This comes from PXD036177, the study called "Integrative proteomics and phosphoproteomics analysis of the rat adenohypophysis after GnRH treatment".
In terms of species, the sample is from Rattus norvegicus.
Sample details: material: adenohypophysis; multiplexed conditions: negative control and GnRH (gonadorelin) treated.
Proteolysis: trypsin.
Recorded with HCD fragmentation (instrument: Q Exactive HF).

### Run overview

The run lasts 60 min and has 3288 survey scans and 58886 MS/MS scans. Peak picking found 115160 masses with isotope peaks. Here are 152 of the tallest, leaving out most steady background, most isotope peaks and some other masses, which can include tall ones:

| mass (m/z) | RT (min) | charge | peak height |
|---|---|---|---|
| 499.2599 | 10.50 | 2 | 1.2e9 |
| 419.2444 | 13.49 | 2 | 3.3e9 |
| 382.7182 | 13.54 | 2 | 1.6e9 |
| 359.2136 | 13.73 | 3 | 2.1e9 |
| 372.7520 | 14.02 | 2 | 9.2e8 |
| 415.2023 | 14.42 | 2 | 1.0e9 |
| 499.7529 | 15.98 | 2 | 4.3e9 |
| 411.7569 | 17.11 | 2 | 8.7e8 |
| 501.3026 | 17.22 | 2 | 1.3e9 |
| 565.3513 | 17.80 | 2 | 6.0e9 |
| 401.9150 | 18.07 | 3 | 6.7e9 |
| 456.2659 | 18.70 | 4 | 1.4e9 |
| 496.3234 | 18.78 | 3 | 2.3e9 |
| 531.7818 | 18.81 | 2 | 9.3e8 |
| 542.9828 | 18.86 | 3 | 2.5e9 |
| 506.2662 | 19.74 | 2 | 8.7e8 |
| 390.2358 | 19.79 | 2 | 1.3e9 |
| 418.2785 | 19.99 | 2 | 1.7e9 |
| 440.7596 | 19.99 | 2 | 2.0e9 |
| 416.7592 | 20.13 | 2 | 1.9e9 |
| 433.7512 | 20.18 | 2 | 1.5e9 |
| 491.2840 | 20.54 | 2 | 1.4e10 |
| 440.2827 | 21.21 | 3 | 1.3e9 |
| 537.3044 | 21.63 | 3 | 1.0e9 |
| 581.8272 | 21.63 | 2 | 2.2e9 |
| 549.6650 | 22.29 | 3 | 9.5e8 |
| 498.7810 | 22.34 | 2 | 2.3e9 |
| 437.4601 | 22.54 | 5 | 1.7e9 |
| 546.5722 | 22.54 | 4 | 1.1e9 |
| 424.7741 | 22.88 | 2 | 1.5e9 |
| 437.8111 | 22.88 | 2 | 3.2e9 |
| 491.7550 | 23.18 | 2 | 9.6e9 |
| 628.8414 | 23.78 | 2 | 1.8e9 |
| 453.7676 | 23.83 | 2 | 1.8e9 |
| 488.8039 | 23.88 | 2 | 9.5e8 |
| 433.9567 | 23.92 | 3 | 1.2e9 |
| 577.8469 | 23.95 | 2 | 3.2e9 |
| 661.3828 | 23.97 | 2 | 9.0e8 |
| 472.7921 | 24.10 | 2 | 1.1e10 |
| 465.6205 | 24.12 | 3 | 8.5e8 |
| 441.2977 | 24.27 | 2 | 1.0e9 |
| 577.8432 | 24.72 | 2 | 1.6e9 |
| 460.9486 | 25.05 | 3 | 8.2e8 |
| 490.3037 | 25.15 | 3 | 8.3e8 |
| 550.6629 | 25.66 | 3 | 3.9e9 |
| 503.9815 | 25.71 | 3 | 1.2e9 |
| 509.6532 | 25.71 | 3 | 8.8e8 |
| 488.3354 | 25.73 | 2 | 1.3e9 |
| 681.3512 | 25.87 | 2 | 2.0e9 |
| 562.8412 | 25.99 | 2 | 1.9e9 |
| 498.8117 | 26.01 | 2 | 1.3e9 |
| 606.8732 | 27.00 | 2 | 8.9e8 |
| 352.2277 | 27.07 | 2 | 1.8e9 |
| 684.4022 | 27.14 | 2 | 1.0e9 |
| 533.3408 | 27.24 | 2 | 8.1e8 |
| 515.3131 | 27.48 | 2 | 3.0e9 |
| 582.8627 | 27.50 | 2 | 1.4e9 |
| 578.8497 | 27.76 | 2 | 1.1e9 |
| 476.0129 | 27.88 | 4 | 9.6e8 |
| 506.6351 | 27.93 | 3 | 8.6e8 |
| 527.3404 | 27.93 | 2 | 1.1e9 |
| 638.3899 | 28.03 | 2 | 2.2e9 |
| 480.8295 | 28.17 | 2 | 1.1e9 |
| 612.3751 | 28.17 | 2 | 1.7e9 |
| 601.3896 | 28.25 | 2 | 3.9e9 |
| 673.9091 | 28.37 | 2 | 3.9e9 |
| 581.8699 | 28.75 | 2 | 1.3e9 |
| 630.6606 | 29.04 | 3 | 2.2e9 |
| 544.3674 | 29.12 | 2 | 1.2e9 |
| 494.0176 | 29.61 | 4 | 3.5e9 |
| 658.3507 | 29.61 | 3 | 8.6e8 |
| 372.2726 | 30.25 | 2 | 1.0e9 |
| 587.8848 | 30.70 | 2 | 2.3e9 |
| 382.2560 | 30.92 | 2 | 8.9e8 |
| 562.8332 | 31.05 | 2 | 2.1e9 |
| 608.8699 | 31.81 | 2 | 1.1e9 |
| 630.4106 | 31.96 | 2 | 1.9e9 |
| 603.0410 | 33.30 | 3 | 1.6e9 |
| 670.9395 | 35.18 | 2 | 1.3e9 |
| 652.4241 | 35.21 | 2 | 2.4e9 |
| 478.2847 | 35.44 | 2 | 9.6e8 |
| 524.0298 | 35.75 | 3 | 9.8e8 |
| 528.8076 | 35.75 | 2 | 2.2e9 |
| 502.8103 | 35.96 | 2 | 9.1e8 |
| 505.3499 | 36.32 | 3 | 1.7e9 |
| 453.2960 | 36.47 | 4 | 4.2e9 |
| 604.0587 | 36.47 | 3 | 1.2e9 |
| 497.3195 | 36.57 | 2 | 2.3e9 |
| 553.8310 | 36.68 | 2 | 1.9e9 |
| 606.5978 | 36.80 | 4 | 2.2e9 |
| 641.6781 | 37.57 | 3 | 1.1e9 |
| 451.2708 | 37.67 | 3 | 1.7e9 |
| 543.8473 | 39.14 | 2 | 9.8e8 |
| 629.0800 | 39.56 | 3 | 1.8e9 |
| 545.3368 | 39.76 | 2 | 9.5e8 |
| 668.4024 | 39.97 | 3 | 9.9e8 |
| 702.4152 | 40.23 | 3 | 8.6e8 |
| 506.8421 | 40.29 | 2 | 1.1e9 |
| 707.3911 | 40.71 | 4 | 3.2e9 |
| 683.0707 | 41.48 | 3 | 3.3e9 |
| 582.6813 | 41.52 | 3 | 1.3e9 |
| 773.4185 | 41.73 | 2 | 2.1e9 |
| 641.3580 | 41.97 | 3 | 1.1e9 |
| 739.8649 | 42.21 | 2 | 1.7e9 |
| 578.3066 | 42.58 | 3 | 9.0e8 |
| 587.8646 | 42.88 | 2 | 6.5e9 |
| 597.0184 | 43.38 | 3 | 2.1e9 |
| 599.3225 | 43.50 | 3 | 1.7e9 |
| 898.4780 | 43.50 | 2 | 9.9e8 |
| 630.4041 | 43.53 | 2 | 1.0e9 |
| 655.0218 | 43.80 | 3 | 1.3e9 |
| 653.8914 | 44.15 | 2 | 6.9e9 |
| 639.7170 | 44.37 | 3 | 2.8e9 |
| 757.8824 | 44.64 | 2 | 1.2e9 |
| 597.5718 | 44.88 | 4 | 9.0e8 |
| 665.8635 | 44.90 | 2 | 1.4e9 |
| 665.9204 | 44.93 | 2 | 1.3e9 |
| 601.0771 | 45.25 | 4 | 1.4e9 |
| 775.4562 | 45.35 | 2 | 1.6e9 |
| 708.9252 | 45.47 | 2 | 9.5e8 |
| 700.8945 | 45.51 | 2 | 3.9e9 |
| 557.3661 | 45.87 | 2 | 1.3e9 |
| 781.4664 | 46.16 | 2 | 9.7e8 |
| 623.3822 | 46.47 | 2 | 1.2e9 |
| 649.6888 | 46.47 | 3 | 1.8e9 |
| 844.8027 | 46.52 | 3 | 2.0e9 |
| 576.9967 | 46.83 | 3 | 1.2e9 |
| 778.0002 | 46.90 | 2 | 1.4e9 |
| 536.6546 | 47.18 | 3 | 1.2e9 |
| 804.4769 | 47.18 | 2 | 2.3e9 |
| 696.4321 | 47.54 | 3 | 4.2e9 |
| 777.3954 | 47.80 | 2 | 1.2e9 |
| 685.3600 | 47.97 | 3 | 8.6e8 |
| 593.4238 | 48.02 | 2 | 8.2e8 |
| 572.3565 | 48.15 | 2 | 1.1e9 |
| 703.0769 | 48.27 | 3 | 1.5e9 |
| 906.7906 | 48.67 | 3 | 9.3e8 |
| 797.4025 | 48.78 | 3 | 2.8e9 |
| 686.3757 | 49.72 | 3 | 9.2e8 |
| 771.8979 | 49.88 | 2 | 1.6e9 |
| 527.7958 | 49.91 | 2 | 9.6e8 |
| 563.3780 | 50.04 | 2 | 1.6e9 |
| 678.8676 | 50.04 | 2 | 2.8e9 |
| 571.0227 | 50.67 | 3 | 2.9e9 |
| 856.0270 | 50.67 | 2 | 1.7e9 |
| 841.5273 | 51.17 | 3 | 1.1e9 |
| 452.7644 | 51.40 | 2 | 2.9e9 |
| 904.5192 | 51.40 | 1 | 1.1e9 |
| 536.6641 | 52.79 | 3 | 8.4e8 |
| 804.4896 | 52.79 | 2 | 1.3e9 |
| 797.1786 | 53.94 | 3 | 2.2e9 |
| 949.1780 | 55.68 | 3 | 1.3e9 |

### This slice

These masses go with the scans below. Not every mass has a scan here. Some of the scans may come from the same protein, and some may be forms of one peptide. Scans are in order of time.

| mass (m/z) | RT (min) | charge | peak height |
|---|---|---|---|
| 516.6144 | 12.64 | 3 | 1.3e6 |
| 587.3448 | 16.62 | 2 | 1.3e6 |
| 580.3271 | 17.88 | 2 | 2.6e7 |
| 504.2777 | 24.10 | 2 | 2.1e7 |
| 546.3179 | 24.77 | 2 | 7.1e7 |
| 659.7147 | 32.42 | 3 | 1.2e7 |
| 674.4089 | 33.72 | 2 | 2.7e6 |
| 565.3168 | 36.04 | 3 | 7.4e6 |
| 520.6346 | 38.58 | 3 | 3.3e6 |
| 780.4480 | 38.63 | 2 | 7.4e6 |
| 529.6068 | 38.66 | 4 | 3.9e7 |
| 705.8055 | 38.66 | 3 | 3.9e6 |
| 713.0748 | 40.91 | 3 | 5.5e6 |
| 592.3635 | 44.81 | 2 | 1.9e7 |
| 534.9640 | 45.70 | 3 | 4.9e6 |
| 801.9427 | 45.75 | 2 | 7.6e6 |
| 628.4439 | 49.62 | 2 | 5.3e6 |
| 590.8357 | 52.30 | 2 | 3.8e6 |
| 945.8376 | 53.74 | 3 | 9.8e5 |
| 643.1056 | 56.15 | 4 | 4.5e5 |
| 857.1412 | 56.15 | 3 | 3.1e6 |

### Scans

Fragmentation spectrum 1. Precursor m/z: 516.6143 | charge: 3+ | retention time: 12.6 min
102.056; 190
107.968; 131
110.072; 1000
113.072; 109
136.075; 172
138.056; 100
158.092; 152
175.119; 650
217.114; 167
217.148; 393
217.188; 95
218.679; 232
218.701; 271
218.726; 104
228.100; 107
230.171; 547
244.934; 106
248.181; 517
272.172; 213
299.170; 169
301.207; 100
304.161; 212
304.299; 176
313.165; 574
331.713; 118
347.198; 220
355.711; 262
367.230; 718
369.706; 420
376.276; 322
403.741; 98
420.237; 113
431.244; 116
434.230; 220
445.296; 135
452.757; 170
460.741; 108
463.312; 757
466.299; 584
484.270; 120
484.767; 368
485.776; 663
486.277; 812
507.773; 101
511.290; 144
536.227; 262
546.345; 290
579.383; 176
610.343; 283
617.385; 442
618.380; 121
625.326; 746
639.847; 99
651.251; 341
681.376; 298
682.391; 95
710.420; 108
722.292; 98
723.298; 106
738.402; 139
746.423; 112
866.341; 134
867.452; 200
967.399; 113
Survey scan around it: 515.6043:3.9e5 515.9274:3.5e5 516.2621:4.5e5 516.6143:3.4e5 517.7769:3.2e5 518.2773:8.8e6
Fragment matches: 376.276 [y1] | 463.312 [y2] | 610.343 [y3] | 681.376 [y4] | 367.230 [b1] | 511.290 [b3] | 625.326 [b4] | 313.165 [b4^2+] | 738.402 [b5] | 369.706 [b5^2+] | 867.452 [b6] | 434.230 [b6^2+] | 445.296 [y2-18] | 546.345 [y3-64] | 617.385 [y4-64] | 746.423 [y5-64] | 304.161 [b4-18^2+] | 460.741 [b7-18^2+] | 710.420 [a5] | 102.056 [imm E] | 110.072 [imm H] | 230.171 [intact tag]
Peptide candidates:
1) (tmt)-HGSNLEAM(ox)SK(tmt): secure
From: Acetyl-CoA acetyltransferase, cytosolic (Acat2, Q5XI22)
Likely also present: (tmt)-HVLTGSADNSC(cam)R/3 at m/z 515.93, with 175.119 [y1] | 466.299 [b2] | 536.227 [y4] | 579.383 [b3] | 651.251 [y5] | 722.292 [y6] | 866.341 [y8]

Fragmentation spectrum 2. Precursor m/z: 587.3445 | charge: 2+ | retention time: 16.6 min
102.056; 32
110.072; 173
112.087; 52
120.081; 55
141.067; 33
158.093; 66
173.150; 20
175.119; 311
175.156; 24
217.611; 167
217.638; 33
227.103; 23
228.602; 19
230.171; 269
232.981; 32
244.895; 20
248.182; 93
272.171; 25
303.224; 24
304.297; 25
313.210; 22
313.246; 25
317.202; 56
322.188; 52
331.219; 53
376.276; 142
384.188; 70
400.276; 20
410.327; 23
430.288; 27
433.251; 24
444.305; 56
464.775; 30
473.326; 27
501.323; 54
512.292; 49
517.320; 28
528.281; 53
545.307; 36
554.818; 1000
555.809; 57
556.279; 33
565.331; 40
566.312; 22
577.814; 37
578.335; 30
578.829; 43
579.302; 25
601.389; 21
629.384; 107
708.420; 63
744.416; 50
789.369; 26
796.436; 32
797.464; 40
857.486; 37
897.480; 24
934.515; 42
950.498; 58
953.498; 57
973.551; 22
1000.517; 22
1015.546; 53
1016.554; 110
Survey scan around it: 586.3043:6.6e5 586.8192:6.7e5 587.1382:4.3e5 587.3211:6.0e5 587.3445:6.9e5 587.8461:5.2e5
Fragment matches: 175.119 [y1] | 545.307 [y5] | 857.486 [y8] | 317.202 [b1] | 430.288 [b2] | 501.323 [b3] | 629.384 [b4] | 797.464 [b6] | 158.093 [y1-17] | 528.281 [y5-17] | 708.420 [b5-18] | 473.326 [a3] | 601.389 [a4] | 578.335 [precursor-18^2+] | 578.829 [precursor-17^2+] | 112.087 [imm R-17] | 230.171 [intact tag]
Peptide candidates:
1) (tmt)-SLAQPATTR: favoured
From: MTSS I-BAR domain containing 2 (Mtss2, D4A3S6), if the peptide is right

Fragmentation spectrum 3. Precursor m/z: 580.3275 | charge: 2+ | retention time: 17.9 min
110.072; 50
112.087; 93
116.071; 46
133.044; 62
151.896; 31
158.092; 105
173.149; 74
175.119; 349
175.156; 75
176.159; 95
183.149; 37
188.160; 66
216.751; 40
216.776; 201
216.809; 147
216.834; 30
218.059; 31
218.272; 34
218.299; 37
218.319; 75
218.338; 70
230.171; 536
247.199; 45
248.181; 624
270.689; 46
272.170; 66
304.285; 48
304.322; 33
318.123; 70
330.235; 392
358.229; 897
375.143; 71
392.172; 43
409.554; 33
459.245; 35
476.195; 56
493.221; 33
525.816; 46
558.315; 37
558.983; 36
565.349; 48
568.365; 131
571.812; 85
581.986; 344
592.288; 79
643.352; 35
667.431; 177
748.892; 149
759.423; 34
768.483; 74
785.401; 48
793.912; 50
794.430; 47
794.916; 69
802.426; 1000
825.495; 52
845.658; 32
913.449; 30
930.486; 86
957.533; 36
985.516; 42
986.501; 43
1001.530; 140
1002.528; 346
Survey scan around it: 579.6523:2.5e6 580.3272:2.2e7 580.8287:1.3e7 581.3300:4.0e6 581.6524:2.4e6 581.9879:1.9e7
Fragment matches: 175.119 [y1] | 392.172 [y3] | 493.221 [y4] | 592.288 [y5] | 802.426 [y7] | 358.229 [b1] | 568.365 [b3] | 667.431 [b4] | 768.483 [b5] | 825.495 [b6] | 158.092 [y1-17] | 318.123 [y2-17] | 375.143 [y3-17] | 476.195 [y4-17] | 785.401 [y7-17] | 330.235 [a1] | 571.812 [precursor-17^2+] | 218.059 [int(GC(cam))] | 112.087 [imm R-17] | 133.044 [imm C(cam)] | 230.171 [intact tag]
Peptide candidates:
1) (tmt)-QPIVTGC(cam)R: secure
From: Transporter (Slc6a14, A0A8I6A5L0)

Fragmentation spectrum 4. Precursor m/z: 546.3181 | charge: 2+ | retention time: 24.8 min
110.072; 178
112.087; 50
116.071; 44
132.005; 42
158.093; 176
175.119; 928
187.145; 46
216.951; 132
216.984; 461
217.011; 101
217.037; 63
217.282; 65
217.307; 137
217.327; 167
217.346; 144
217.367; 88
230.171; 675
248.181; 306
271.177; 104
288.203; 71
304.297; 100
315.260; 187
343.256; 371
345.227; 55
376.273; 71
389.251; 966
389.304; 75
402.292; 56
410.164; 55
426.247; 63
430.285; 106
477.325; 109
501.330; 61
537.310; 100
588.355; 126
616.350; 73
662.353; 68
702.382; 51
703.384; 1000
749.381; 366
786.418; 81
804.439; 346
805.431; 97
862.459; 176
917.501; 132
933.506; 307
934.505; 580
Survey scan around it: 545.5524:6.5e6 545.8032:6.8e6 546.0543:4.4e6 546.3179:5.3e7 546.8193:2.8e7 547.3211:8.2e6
Fragment matches: 175.119 [y1] | 288.203 [y2] | 389.251 [y3] | 662.353 [y6] | 749.381 [y7] | 343.256 [b1] | 430.285 [b2] | 501.330 [b3] | 588.355 [b4] | 703.384 [b5] | 804.439 [b6] | 917.501 [b7] | 158.093 [y1-17] | 271.177 [y2-17] | 786.418 [b6-18] | 315.260 [a1] | 402.292 [a2] | 537.310 [precursor-18^2+] | 112.087 [imm R-17] | 230.171 [intact tag]
Peptide candidates:
1) (tmt)-LSASDTLR: secure
From: Alpha-ketoglutarate dehydrogenase subunit 4 (Kgd4, A0A8I6AK02)

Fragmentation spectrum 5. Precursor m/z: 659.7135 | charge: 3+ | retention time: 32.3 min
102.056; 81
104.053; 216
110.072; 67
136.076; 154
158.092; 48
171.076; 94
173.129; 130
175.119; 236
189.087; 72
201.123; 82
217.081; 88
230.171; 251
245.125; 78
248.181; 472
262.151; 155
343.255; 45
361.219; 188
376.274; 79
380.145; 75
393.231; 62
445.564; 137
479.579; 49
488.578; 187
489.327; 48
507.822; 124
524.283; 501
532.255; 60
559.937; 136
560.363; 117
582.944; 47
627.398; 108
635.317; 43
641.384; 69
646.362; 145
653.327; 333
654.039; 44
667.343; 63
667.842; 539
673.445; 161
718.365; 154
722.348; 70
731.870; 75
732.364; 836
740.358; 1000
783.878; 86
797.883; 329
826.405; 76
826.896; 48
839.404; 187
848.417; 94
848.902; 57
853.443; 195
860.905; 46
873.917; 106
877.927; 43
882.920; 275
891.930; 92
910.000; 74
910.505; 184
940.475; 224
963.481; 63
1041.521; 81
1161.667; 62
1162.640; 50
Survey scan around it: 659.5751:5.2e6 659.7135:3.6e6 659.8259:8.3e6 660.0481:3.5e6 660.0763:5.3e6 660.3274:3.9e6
Fragment matches: 175.119 [y1] | 963.481 [y9] | 343.255 [b1] | 507.822 [b5^2+] | 158.092 [y1-17] | 848.417 [y8-18] | 641.384 [b8-18^2+] | 654.039 [precursor-17^3+] | 102.056 [imm E] | 104.053 [imm M] | 230.171 [intact tag]
Peptide candidates:
1) (tmt)-LNEAK(tmt)PSTIATSMR: uncertain
From: Eukaryotic translation initiation factor 6 (Eif6, Q3KRD8), if the peptide is right

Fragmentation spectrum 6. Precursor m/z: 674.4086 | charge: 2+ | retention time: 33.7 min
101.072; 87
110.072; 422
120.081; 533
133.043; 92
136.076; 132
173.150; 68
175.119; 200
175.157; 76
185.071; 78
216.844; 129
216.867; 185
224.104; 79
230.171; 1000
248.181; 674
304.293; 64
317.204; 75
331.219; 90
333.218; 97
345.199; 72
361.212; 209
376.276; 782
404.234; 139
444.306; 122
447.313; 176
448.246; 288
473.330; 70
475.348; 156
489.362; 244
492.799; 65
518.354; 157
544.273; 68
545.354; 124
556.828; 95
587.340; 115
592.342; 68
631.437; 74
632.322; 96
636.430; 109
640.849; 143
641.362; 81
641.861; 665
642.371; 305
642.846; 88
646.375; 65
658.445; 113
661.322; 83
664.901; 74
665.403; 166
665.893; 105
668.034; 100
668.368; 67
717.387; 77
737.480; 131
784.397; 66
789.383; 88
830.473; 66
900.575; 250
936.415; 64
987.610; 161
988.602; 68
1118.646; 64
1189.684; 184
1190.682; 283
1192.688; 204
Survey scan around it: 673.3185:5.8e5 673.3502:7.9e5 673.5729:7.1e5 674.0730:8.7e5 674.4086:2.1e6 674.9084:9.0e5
Fragment matches: 376.276 [y1] | 447.313 [y2] | 518.354 [y3] | 631.437 [y4] | 900.575 [y7] | 987.610 [y8] | 361.212 [b1] | 448.246 [b2] | 717.387 [b5] | 830.473 [b6] | 333.218 [a1] | 665.403 [precursor-18^2+] | 665.893 [precursor-17^2+] | 230.171 [intact tag]
Peptide candidates:
1) (tmt)-MSPATIAAK(tmt): secure
From: MTSS I-BAR domain containing 2 (Mtss2, D4A3S6)
Likely also present: (tmt)-SSPC(cam)QM(ox)C(cam)GETFLK(tmt)/3 at m/z 673.66, with 404.234 [b2] | 489.362 [y2] | 636.430 [y3] | 661.322 [b4] | 737.480 [y4] | 789.383 [b5] | 936.415 [b6]

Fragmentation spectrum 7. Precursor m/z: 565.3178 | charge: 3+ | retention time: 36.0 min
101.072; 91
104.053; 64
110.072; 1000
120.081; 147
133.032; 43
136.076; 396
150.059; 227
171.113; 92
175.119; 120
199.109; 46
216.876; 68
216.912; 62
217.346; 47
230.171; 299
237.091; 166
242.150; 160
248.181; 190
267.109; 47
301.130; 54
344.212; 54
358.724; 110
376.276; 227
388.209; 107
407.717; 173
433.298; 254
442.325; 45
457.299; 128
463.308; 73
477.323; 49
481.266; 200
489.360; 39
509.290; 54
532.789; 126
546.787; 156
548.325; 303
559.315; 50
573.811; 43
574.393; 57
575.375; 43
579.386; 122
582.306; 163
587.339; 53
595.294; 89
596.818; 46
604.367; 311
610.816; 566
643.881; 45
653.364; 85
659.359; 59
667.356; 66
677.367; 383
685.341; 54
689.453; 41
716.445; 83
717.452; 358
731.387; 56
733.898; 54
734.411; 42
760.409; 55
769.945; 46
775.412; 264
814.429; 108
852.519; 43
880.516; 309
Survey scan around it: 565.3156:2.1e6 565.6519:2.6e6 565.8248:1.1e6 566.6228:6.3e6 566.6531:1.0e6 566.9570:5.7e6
Fragment matches: 376.276 [y1] | 433.298 [y2] | 548.325 [y3] | 677.367 [y4] | 814.429 [y5] | 407.717 [y5^2+] | 344.212 [b1] | 457.299 [b2] | 604.367 [b3] | 717.452 [b4] | 880.516 [b5] | 509.290 [b6^2+] | 573.811 [b7^2+] | 659.359 [y4-18] | 610.816 [y8-17^2+] | 667.356 [y9-17^2+] | 587.339 [b3-17] | 689.453 [a4] | 852.519 [a5] | 559.315 [precursor-18^3+] | 267.109 [int(HE)] | 301.130 [int(YH)] | 110.072 [imm H] | 120.081 [imm F] | 136.076 [imm Y] | 230.171 [intact tag]
Peptide candidates:
1) (tmt)-NIFIYHEDGK(tmt): secure
From: ArfGAP with dual PH domains 1 (Adap1, A0A8I5ZRW6)

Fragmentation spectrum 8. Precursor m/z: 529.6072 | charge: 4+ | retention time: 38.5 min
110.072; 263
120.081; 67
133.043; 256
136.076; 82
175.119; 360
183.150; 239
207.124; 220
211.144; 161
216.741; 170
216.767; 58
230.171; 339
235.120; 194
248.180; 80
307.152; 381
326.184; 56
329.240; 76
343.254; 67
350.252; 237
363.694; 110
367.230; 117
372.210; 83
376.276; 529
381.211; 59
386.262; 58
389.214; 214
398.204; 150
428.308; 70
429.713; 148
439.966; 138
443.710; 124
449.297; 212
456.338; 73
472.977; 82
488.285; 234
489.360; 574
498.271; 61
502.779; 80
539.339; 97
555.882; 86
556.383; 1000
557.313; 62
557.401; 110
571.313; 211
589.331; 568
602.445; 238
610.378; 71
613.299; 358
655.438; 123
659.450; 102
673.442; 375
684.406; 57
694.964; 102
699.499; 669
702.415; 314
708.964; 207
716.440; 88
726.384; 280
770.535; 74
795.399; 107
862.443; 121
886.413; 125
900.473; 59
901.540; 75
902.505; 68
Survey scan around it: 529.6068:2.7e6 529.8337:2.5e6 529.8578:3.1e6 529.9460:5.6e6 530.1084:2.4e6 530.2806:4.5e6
Fragment matches: 376.276 [y1] | 489.360 [y2] | 602.445 [y3] | 699.499 [y4] | 350.252 [y4^2+] | 770.535 [y5] | 329.240 [b1] | 428.308 [b2] | 655.438 [b4] | 556.383 [b6^2+] | 673.442 [b8^2+] | 449.297 [b8^3+] | 708.964 [b9^2+] | 472.977 [b9^3+] | 539.339 [b3-17] | 110.072 [imm H] | 230.171 [intact tag]
Peptide candidates:
1) (tmt)-VVQVVK(tmt)PHAPLIK(tmt): secure
From: Alpha-ketoglutarate dehydrogenase subunit 4 (Kgd4, A0A8I6AK02)
Likely also present: (tmt)-HMDLC(cam)LTVVDR/3 at m/z 529.95, with 175.119 [y1] | 389.214 [y3] | 488.285 [y4] | 498.271 [b2] | 589.331 [y5] | 613.299 [b3] | 702.415 [y6] | 726.384 [b4] | 862.443 [y7] | 886.413 [b5]

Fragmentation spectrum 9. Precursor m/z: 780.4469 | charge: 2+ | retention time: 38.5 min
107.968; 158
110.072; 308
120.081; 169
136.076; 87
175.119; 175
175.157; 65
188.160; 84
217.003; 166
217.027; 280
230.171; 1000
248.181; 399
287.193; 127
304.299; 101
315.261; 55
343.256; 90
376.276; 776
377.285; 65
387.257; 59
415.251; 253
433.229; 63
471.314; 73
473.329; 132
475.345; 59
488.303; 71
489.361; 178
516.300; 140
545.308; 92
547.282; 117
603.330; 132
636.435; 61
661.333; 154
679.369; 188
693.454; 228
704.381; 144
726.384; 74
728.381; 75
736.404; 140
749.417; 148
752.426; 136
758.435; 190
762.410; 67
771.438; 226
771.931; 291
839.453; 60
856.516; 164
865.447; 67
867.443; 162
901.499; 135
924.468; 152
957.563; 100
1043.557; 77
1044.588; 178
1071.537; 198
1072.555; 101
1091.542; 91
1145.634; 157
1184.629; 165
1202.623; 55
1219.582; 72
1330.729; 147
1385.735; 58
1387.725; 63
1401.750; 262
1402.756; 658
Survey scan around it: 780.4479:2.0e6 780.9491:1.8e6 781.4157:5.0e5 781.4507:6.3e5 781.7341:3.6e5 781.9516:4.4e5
Fragment matches: 376.276 [y1] | 489.361 [y2] | 636.435 [y3] | 693.454 [y4] | 856.516 [y5] | 957.563 [y6] | 1044.588 [y7] | 1145.634 [y8] | 287.193 [b1] | 415.251 [b2] | 516.300 [b3] | 603.330 [b4] | 704.381 [b5] | 867.443 [b6] | 924.468 [b7] | 1071.537 [b8] | 1184.629 [b9] | 387.257 [a2] | 488.303 [a3] | 839.453 [a6] | 771.438 [precursor-18^2+] | 771.931 [precursor-17^2+] | 120.081 [imm F] | 136.076 [imm Y] | 230.171 [intact tag]
Peptide candidates:
1) (tmt)-GQTSTYGFLK(tmt): secure
From: RNA-binding protein 15 (Rbm15, M0R3Z8)

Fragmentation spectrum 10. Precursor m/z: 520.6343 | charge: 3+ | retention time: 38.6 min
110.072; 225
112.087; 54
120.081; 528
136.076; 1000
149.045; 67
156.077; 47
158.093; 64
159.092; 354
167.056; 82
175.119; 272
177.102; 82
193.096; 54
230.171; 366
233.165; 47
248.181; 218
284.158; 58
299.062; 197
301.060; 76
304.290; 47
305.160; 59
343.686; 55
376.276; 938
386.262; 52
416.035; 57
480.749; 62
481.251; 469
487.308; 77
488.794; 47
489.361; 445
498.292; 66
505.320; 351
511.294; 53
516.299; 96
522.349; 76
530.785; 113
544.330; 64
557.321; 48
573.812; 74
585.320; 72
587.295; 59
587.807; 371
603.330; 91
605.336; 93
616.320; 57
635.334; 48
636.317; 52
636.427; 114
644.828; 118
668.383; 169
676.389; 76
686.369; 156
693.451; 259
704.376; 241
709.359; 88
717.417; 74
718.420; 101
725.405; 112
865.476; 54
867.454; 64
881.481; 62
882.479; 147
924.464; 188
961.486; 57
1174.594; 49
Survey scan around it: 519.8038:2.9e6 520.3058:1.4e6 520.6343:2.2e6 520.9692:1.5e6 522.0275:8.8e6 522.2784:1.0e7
Same neutral mass as scan 9, at another charge and at about the same time. Shared peaks include scan 9's b3, b4, b5, b7, y1, y2, y3 and y4.
Fragment matches: 376.276 [y1] | 489.361 [y2] | 636.427 [y3] | 693.451 [y4] | 516.299 [b3] | 603.330 [b4] | 704.376 [b5] | 924.464 [b7] | 498.292 [b3-18] | 585.320 [b4-18] | 686.369 [b5-18] | 120.081 [imm F] | 136.076 [imm Y] | 230.171 [intact tag]
Peptide candidates:
1) (tmt)-GQTSTYGFLK(tmt): secure
From: RNA-binding protein 15 (Rbm15, M0R3Z8)

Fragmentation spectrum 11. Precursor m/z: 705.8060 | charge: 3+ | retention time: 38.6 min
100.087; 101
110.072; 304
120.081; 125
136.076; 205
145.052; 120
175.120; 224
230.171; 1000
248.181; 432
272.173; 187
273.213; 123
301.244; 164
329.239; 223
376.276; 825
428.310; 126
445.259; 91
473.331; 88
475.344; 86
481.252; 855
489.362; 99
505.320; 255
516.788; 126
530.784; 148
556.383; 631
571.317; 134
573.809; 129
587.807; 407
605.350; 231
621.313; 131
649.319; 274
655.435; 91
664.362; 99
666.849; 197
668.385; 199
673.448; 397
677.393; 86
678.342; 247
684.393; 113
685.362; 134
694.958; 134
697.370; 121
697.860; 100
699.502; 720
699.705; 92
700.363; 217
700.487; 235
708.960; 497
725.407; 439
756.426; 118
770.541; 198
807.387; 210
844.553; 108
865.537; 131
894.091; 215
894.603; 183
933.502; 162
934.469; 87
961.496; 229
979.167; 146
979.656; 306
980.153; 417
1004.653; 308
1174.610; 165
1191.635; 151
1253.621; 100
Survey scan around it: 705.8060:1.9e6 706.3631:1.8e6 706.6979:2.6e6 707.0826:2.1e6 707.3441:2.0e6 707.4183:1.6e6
The same neutral mass as scan 8, at another charge and at about the same time. Recurring here: that scan's b4, b6^2+, b8^2+, b9^2+, y1, y2, y4 and y5.
Fragment matches: 376.276 [y1] | 489.362 [y2] | 699.502 [y4] | 770.541 [y5] | 1004.653 [y7] | 844.553 [y11^2+] | 894.091 [y12^2+] | 329.239 [b1] | 428.310 [b2] | 655.435 [b4] | 556.383 [b6^2+] | 673.448 [b8^2+] | 708.960 [b9^2+] | 301.244 [a1] | 110.072 [imm H] | 230.171 [intact tag]
Peptide candidates:
1) (tmt)-VVQVVK(tmt)PHAPLIK(tmt): secure
From: Alpha-ketoglutarate dehydrogenase subunit 4 (Kgd4, A0A8I6AK02)

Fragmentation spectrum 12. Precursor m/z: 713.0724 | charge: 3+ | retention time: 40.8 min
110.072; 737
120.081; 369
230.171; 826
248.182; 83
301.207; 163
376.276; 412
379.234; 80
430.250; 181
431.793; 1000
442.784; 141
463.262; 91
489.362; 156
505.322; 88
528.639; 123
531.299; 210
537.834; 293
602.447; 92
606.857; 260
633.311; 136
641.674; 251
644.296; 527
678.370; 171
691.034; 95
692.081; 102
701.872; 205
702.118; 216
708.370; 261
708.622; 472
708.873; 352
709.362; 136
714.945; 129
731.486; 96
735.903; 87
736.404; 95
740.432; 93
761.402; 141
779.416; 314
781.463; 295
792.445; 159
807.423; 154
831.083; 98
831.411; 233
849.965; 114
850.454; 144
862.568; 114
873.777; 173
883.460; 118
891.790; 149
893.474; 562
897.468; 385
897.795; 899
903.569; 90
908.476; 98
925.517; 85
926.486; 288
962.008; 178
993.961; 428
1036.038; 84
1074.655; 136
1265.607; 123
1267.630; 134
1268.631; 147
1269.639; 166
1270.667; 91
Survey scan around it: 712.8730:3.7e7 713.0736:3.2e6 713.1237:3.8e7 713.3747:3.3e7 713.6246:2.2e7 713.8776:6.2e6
Fragment matches: 376.276 [y1] | 489.362 [y2] | 602.447 [y3] | 731.486 [y4] | 903.569 [y6] | 606.857 [y9^2+] | 740.432 [b4] | 925.517 [b6] | 463.262 [b6^2+] | 908.476 [b6-17] | 110.072 [imm H] | 230.171 [intact tag]
Peptide candidates:
1) (tmt)-LLM(ox)HQGPPDTAELIK(tmt): uncertain
From: Alpha-ketoglutarate dehydrogenase subunit 4 (Kgd4, A0A8I6AK02), if the peptide is right

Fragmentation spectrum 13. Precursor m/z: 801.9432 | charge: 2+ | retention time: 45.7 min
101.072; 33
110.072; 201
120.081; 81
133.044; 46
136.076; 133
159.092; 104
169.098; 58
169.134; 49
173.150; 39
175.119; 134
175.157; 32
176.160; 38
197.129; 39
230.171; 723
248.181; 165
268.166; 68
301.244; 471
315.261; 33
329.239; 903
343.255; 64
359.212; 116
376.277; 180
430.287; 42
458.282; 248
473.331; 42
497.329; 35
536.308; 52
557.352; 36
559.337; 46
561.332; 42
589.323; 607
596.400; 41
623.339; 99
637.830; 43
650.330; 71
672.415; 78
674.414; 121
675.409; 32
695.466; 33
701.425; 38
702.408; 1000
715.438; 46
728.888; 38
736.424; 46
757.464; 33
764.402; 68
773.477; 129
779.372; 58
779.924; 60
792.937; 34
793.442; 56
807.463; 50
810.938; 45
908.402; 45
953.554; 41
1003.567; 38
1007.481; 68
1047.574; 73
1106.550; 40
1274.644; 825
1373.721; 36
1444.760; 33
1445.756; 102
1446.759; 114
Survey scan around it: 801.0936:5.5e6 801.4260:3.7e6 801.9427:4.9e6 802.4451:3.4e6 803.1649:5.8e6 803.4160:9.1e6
Fragment matches: 175.119 [y1] | 650.330 [y5] | 779.372 [y6] | 1007.481 [y8] | 1106.550 [y9] | 1274.644 [y11] | 637.830 [y11^2+] | 329.239 [b1] | 497.329 [b3] | 596.400 [b4] | 695.466 [b5] | 953.554 [b7] | 301.244 [a1] | 792.937 [precursor-18^2+] | 268.166 [int(PAV)] | 133.044 [imm C(cam)] | 230.171 [intact tag] | 793.442 [precursor-18^2+ iso1]
Peptide candidates:
1) (tmt)-VPAVVEELC(cam)TTR: secure
From: Atypical kinase COQ8B, mitochondrial (Coq8b, Q6AY19)

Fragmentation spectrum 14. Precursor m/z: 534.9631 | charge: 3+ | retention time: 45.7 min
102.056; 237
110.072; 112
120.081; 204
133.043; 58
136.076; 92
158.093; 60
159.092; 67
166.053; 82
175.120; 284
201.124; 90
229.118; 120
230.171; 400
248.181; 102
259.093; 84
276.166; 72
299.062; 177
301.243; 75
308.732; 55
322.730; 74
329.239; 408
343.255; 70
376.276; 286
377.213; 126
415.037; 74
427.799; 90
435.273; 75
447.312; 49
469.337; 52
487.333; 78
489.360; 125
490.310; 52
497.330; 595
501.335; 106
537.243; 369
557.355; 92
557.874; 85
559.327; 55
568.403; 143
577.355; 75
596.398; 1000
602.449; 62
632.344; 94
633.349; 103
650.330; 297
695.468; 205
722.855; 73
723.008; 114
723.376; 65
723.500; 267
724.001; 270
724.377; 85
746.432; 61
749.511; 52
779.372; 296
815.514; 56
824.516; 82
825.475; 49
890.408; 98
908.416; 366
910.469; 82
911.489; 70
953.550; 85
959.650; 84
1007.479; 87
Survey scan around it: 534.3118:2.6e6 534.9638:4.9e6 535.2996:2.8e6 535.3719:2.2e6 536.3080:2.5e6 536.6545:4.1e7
The same neutral mass as scan 13, at another charge and at about the same time. Recurring here: that scan's b3, b4, b5, b7, y1, y5, y6 and y8.
Fragment matches: 175.120 [y1] | 276.166 [y2] | 377.213 [y3] | 537.243 [y4] | 650.330 [y5] | 779.372 [y6] | 908.416 [y7] | 1007.479 [y8] | 329.239 [b1] | 497.330 [b3] | 596.398 [b4] | 695.468 [b5] | 824.516 [b6] | 953.550 [b7] | 158.093 [y1-17] | 890.408 [y7-18] | 301.243 [a1] | 469.337 [a3] | 568.403 [a4] | 201.124 [int(VE-28)] | 229.118 [int(VE)] | 259.093 [int(EE)] | 102.056 [imm E] | 133.043 [imm C(cam)] | 230.171 [intact tag]
Peptide candidates:
1) (tmt)-VPAVVEELC(cam)TTR: secure
From: Atypical kinase COQ8B, mitochondrial (Coq8b, Q6AY19)

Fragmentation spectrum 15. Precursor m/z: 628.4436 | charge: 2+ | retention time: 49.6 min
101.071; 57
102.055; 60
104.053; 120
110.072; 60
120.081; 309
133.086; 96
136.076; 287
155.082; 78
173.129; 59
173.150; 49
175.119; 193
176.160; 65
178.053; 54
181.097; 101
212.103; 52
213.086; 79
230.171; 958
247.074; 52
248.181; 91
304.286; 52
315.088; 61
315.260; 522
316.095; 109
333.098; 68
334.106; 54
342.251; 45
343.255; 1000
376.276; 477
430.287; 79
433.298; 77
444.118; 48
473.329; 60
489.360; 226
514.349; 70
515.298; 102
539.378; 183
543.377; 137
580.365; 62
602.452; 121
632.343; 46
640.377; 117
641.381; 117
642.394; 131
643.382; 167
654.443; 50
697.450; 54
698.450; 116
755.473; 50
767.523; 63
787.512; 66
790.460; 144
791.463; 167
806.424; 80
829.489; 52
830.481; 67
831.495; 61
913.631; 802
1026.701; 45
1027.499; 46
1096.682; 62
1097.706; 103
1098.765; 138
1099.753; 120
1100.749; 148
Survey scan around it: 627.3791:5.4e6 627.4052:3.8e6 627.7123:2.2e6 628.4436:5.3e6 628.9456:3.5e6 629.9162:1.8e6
Fragment matches: 376.276 [y1] | 489.360 [y2] | 913.631 [y6] | 343.255 [b1] | 654.443 [b4] | 767.523 [b5] | 315.260 [a1] | 230.171 [intact tag]
Peptide candidates:
1) (tmt)-LPTLLLK(tmt): uncertain
2) (tmt)-IPTIIIK(tmt): uncertain
These differ only by I and L, which have the same mass.
From: SH3 and multiple ankyrin repeat domains protein 1 (Shank1, Q9WV48)

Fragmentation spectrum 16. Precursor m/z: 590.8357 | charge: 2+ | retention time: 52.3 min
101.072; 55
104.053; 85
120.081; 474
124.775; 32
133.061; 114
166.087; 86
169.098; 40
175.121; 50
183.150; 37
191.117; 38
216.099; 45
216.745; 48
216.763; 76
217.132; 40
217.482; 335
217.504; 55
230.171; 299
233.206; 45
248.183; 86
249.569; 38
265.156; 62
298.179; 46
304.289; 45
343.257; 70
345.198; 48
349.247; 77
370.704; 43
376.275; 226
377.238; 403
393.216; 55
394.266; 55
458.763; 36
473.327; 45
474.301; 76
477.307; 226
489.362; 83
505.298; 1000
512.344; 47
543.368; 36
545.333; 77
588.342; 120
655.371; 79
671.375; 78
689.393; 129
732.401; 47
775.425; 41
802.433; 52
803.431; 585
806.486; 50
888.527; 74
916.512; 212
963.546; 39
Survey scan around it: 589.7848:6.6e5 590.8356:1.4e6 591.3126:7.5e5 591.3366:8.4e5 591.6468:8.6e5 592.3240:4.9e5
Fragment matches: 166.087 [y1] | 265.156 [y2] | 343.257 [b1] | 474.301 [b2] | 588.342 [b3] | 689.393 [b4] | 803.431 [b5] | 916.512 [b6] | 671.375 [b4-18] | 888.527 [a6] | 104.053 [imm M] | 120.081 [imm F] | 230.171 [intact tag]
Peptide candidates:
1) (tmt)-LMNTNLVF: secure
From: Voltage-dependent calcium channel subunit alpha-2/delta-1 (Cacna2d1, P54290)

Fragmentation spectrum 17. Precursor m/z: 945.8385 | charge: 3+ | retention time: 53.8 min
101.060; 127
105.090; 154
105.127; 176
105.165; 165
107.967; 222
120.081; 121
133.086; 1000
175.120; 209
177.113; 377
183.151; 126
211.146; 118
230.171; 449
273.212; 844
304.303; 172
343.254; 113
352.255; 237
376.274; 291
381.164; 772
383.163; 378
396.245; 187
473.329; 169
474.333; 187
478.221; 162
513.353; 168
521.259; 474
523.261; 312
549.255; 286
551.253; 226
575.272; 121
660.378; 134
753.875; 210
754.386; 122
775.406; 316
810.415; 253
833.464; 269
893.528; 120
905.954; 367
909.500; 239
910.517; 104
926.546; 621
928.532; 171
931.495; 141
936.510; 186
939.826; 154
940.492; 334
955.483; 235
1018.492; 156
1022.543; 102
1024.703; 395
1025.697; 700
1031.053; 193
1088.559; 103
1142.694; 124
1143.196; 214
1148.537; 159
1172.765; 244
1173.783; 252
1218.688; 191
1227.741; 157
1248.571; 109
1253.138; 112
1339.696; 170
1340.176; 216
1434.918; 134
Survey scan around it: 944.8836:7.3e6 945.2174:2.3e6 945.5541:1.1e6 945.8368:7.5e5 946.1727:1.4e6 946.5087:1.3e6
Fragment matches: 175.120 [y1] | 926.546 [y9] | 909.500 [y17^2+] | 1031.053 [y19^2+] | 1088.559 [y20^2+] | 1253.138 [y23^2+] | 660.378 [b4] | 775.406 [b5] | 1018.492 [b7] | 1022.543 [y19-17^2+] | 939.826 [precursor-18^3+] | 230.171 [intact tag]
Peptide candidates:
1) (tmt)-TSIEDQDELSSLLQVPLVAGTVNR and a sodium ion in place of a proton (+21.982 Da), position not fixed by the fragments: uncertain
From: Eukaryotic translation initiation factor 6 (Eif6, Q3KRD8), if the peptide is right

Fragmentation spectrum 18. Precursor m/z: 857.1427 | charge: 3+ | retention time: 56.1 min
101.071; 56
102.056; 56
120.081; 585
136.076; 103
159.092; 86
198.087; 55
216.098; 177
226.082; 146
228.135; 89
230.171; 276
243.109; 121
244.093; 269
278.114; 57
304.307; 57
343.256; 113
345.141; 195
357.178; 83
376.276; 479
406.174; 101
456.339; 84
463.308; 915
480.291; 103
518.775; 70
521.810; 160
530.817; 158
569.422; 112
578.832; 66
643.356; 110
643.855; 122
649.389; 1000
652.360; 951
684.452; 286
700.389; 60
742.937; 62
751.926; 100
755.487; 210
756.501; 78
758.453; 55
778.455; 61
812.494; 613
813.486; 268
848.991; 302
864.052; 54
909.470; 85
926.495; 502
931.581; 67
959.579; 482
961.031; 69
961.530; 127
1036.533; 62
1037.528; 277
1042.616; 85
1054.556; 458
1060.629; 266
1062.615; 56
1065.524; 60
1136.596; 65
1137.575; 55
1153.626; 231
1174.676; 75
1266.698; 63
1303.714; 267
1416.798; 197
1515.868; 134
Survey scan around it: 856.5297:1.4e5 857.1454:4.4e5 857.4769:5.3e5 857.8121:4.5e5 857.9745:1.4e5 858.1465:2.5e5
Fragment matches: 376.276 [y1] | 463.308 [y2] | 649.389 [y3] | 926.495 [y5] | 1054.556 [y6] | 1153.626 [y7] | 1266.698 [y8] | 343.256 [b1] | 456.339 [b2] | 569.422 [b3] | 684.452 [b4] | 755.487 [b5] | 959.579 [b7] | 1060.629 [b8] | 1174.676 [b9] | 1303.714 [b10] | 1416.798 [b11] | 1515.868 [b12] | 909.470 [y5-17] | 1037.528 [y6-17] | 518.775 [y6-18^2+] | 1136.596 [y7-17] | 1042.616 [b8-18] | 931.581 [a7] | 198.087 [int(TN-18)] | 216.098 [int(TN)] | 226.082 [int(NE-18)] | 228.135 [int(VQ)] | 243.109 [int(QN)] | 244.093 [int(NE)] | 278.114 [int(NY)] | 345.141 [int(TNE)] | 357.178 [int(NEL)] | 406.174 [int(QNY)] | 101.071 [imm Q] | 102.056 [imm E] | 120.081 [imm F] | 136.076 [imm Y] | 159.092 [imm W] | 230.171 [intact tag]
Peptide candidates:
1) (tmt)-ILLDAGFTNELVQNYWSK(tmt): secure
From: Voltage-dependent calcium channel subunit alpha-2/delta-1 (Cacna2d1, P54290)

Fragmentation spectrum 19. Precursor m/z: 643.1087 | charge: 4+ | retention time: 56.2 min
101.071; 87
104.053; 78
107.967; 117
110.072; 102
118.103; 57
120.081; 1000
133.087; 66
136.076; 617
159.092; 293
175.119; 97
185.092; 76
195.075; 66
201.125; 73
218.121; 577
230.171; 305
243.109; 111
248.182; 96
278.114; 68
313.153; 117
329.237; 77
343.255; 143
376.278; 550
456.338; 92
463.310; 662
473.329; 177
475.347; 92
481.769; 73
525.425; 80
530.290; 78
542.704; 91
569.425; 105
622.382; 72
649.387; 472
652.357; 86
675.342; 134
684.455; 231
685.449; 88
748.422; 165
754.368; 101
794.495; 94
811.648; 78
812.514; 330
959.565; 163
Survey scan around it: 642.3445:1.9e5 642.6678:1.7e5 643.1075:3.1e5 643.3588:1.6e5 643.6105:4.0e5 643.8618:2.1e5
The same neutral mass as scan 18, in a different charge state and at about the same time. Recurring here: scan 18's b1, b2, b3, b4, b7, y1, y2 and y3.
Fragment matches: 376.278 [y1] | 463.310 [y2] | 649.387 [y3] | 343.255 [b1] | 456.338 [b2] | 569.425 [b3] | 684.455 [b4] | 812.514 [b6] | 959.565 [b7] | 794.495 [b6-18] | 243.109 [int(QN)] | 278.114 [int(NY)] | 101.071 [imm Q] | 120.081 [imm F] | 136.076 [imm Y] | 159.092 [imm W] | 230.171 [intact tag]
Peptide candidates:
1) (tmt)-ILLDAGFTNELVQNYWSK(tmt): secure
From: Voltage-dependent calcium channel subunit alpha-2/delta-1 (Cacna2d1, P54290)

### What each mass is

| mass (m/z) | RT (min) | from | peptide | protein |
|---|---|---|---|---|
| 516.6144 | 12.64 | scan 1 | (tmt)-HGSNLEAM(ox)SK(tmt) | Acat2 |
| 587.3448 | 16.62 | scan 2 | (tmt)-SLAQPATTR (uncertain) | Mtss2, if the peptide is right |
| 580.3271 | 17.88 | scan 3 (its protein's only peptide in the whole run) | (tmt)-QPIVTGC(cam)R | Slc6a14 (rests on one peptide) |
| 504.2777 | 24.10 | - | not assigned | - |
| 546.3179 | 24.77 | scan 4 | (tmt)-LSASDTLR | Kgd4 |
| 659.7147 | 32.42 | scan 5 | (tmt)-LNEAK(tmt)PSTIATSMR (uncertain) | Eif6, if the peptide is right |
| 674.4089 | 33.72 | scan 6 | (tmt)-MSPATIAAK(tmt) | Mtss2 |
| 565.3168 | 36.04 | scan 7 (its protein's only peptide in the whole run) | (tmt)-NIFIYHEDGK(tmt) | Adap1 (rests on one peptide) |
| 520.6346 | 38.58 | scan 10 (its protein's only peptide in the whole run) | (tmt)-GQTSTYGFLK(tmt) | Rbm15 (rests on one peptide) |
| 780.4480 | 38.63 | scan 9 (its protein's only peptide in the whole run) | (tmt)-GQTSTYGFLK(tmt) | Rbm15 (rests on one peptide) |
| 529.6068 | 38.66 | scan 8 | (tmt)-VVQVVK(tmt)PHAPLIK(tmt) | Kgd4 |
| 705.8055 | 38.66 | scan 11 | (tmt)-VVQVVK(tmt)PHAPLIK(tmt) | Kgd4 |
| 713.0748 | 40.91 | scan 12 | (tmt)-LLM(ox)HQGPPDTAELIK(tmt) (uncertain) | Kgd4, if the peptide is right |
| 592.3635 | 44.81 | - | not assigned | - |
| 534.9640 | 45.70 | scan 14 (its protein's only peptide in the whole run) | (tmt)-VPAVVEELC(cam)TTR | Coq8b (rests on one peptide) |
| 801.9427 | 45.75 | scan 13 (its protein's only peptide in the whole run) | (tmt)-VPAVVEELC(cam)TTR | Coq8b (rests on one peptide) |
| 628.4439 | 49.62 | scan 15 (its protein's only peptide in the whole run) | (tmt)-LPTLLLK(tmt) (I or L uncertain) | Shank1 (rests on one peptide) |
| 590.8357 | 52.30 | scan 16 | (tmt)-LMNTNLVF | Cacna2d1 |
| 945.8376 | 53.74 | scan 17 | (tmt)-TSIEDQDELSSLLQVPLVAGTVNR with a sodium ion in place of a proton (+21.982 Da); the site is not settled (only a guess) | Eif6, if the peptide is right |
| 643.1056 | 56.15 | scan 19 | (tmt)-ILLDAGFTNELVQNYWSK(tmt) | Cacna2d1 |
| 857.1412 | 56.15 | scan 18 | (tmt)-ILLDAGFTNELVQNYWSK(tmt) | Cacna2d1 |

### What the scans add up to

- Scans 4, 8 and 11: 2 peptides of Alpha-ketoglutarate dehydrogenase subunit 4 (Kgd4, A0A8I6AK02). These scans cover residues 64-76 and 86-93 of its 155 residues. Scan 12 may belong here too.
- Scans 16, 18 and 19: 2 peptides of Voltage-dependent calcium channel subunit alpha-2/delta-1 (Cacna2d1, P54290). These scans cover residues 693-710 and 996-1003 of its 1091 residues.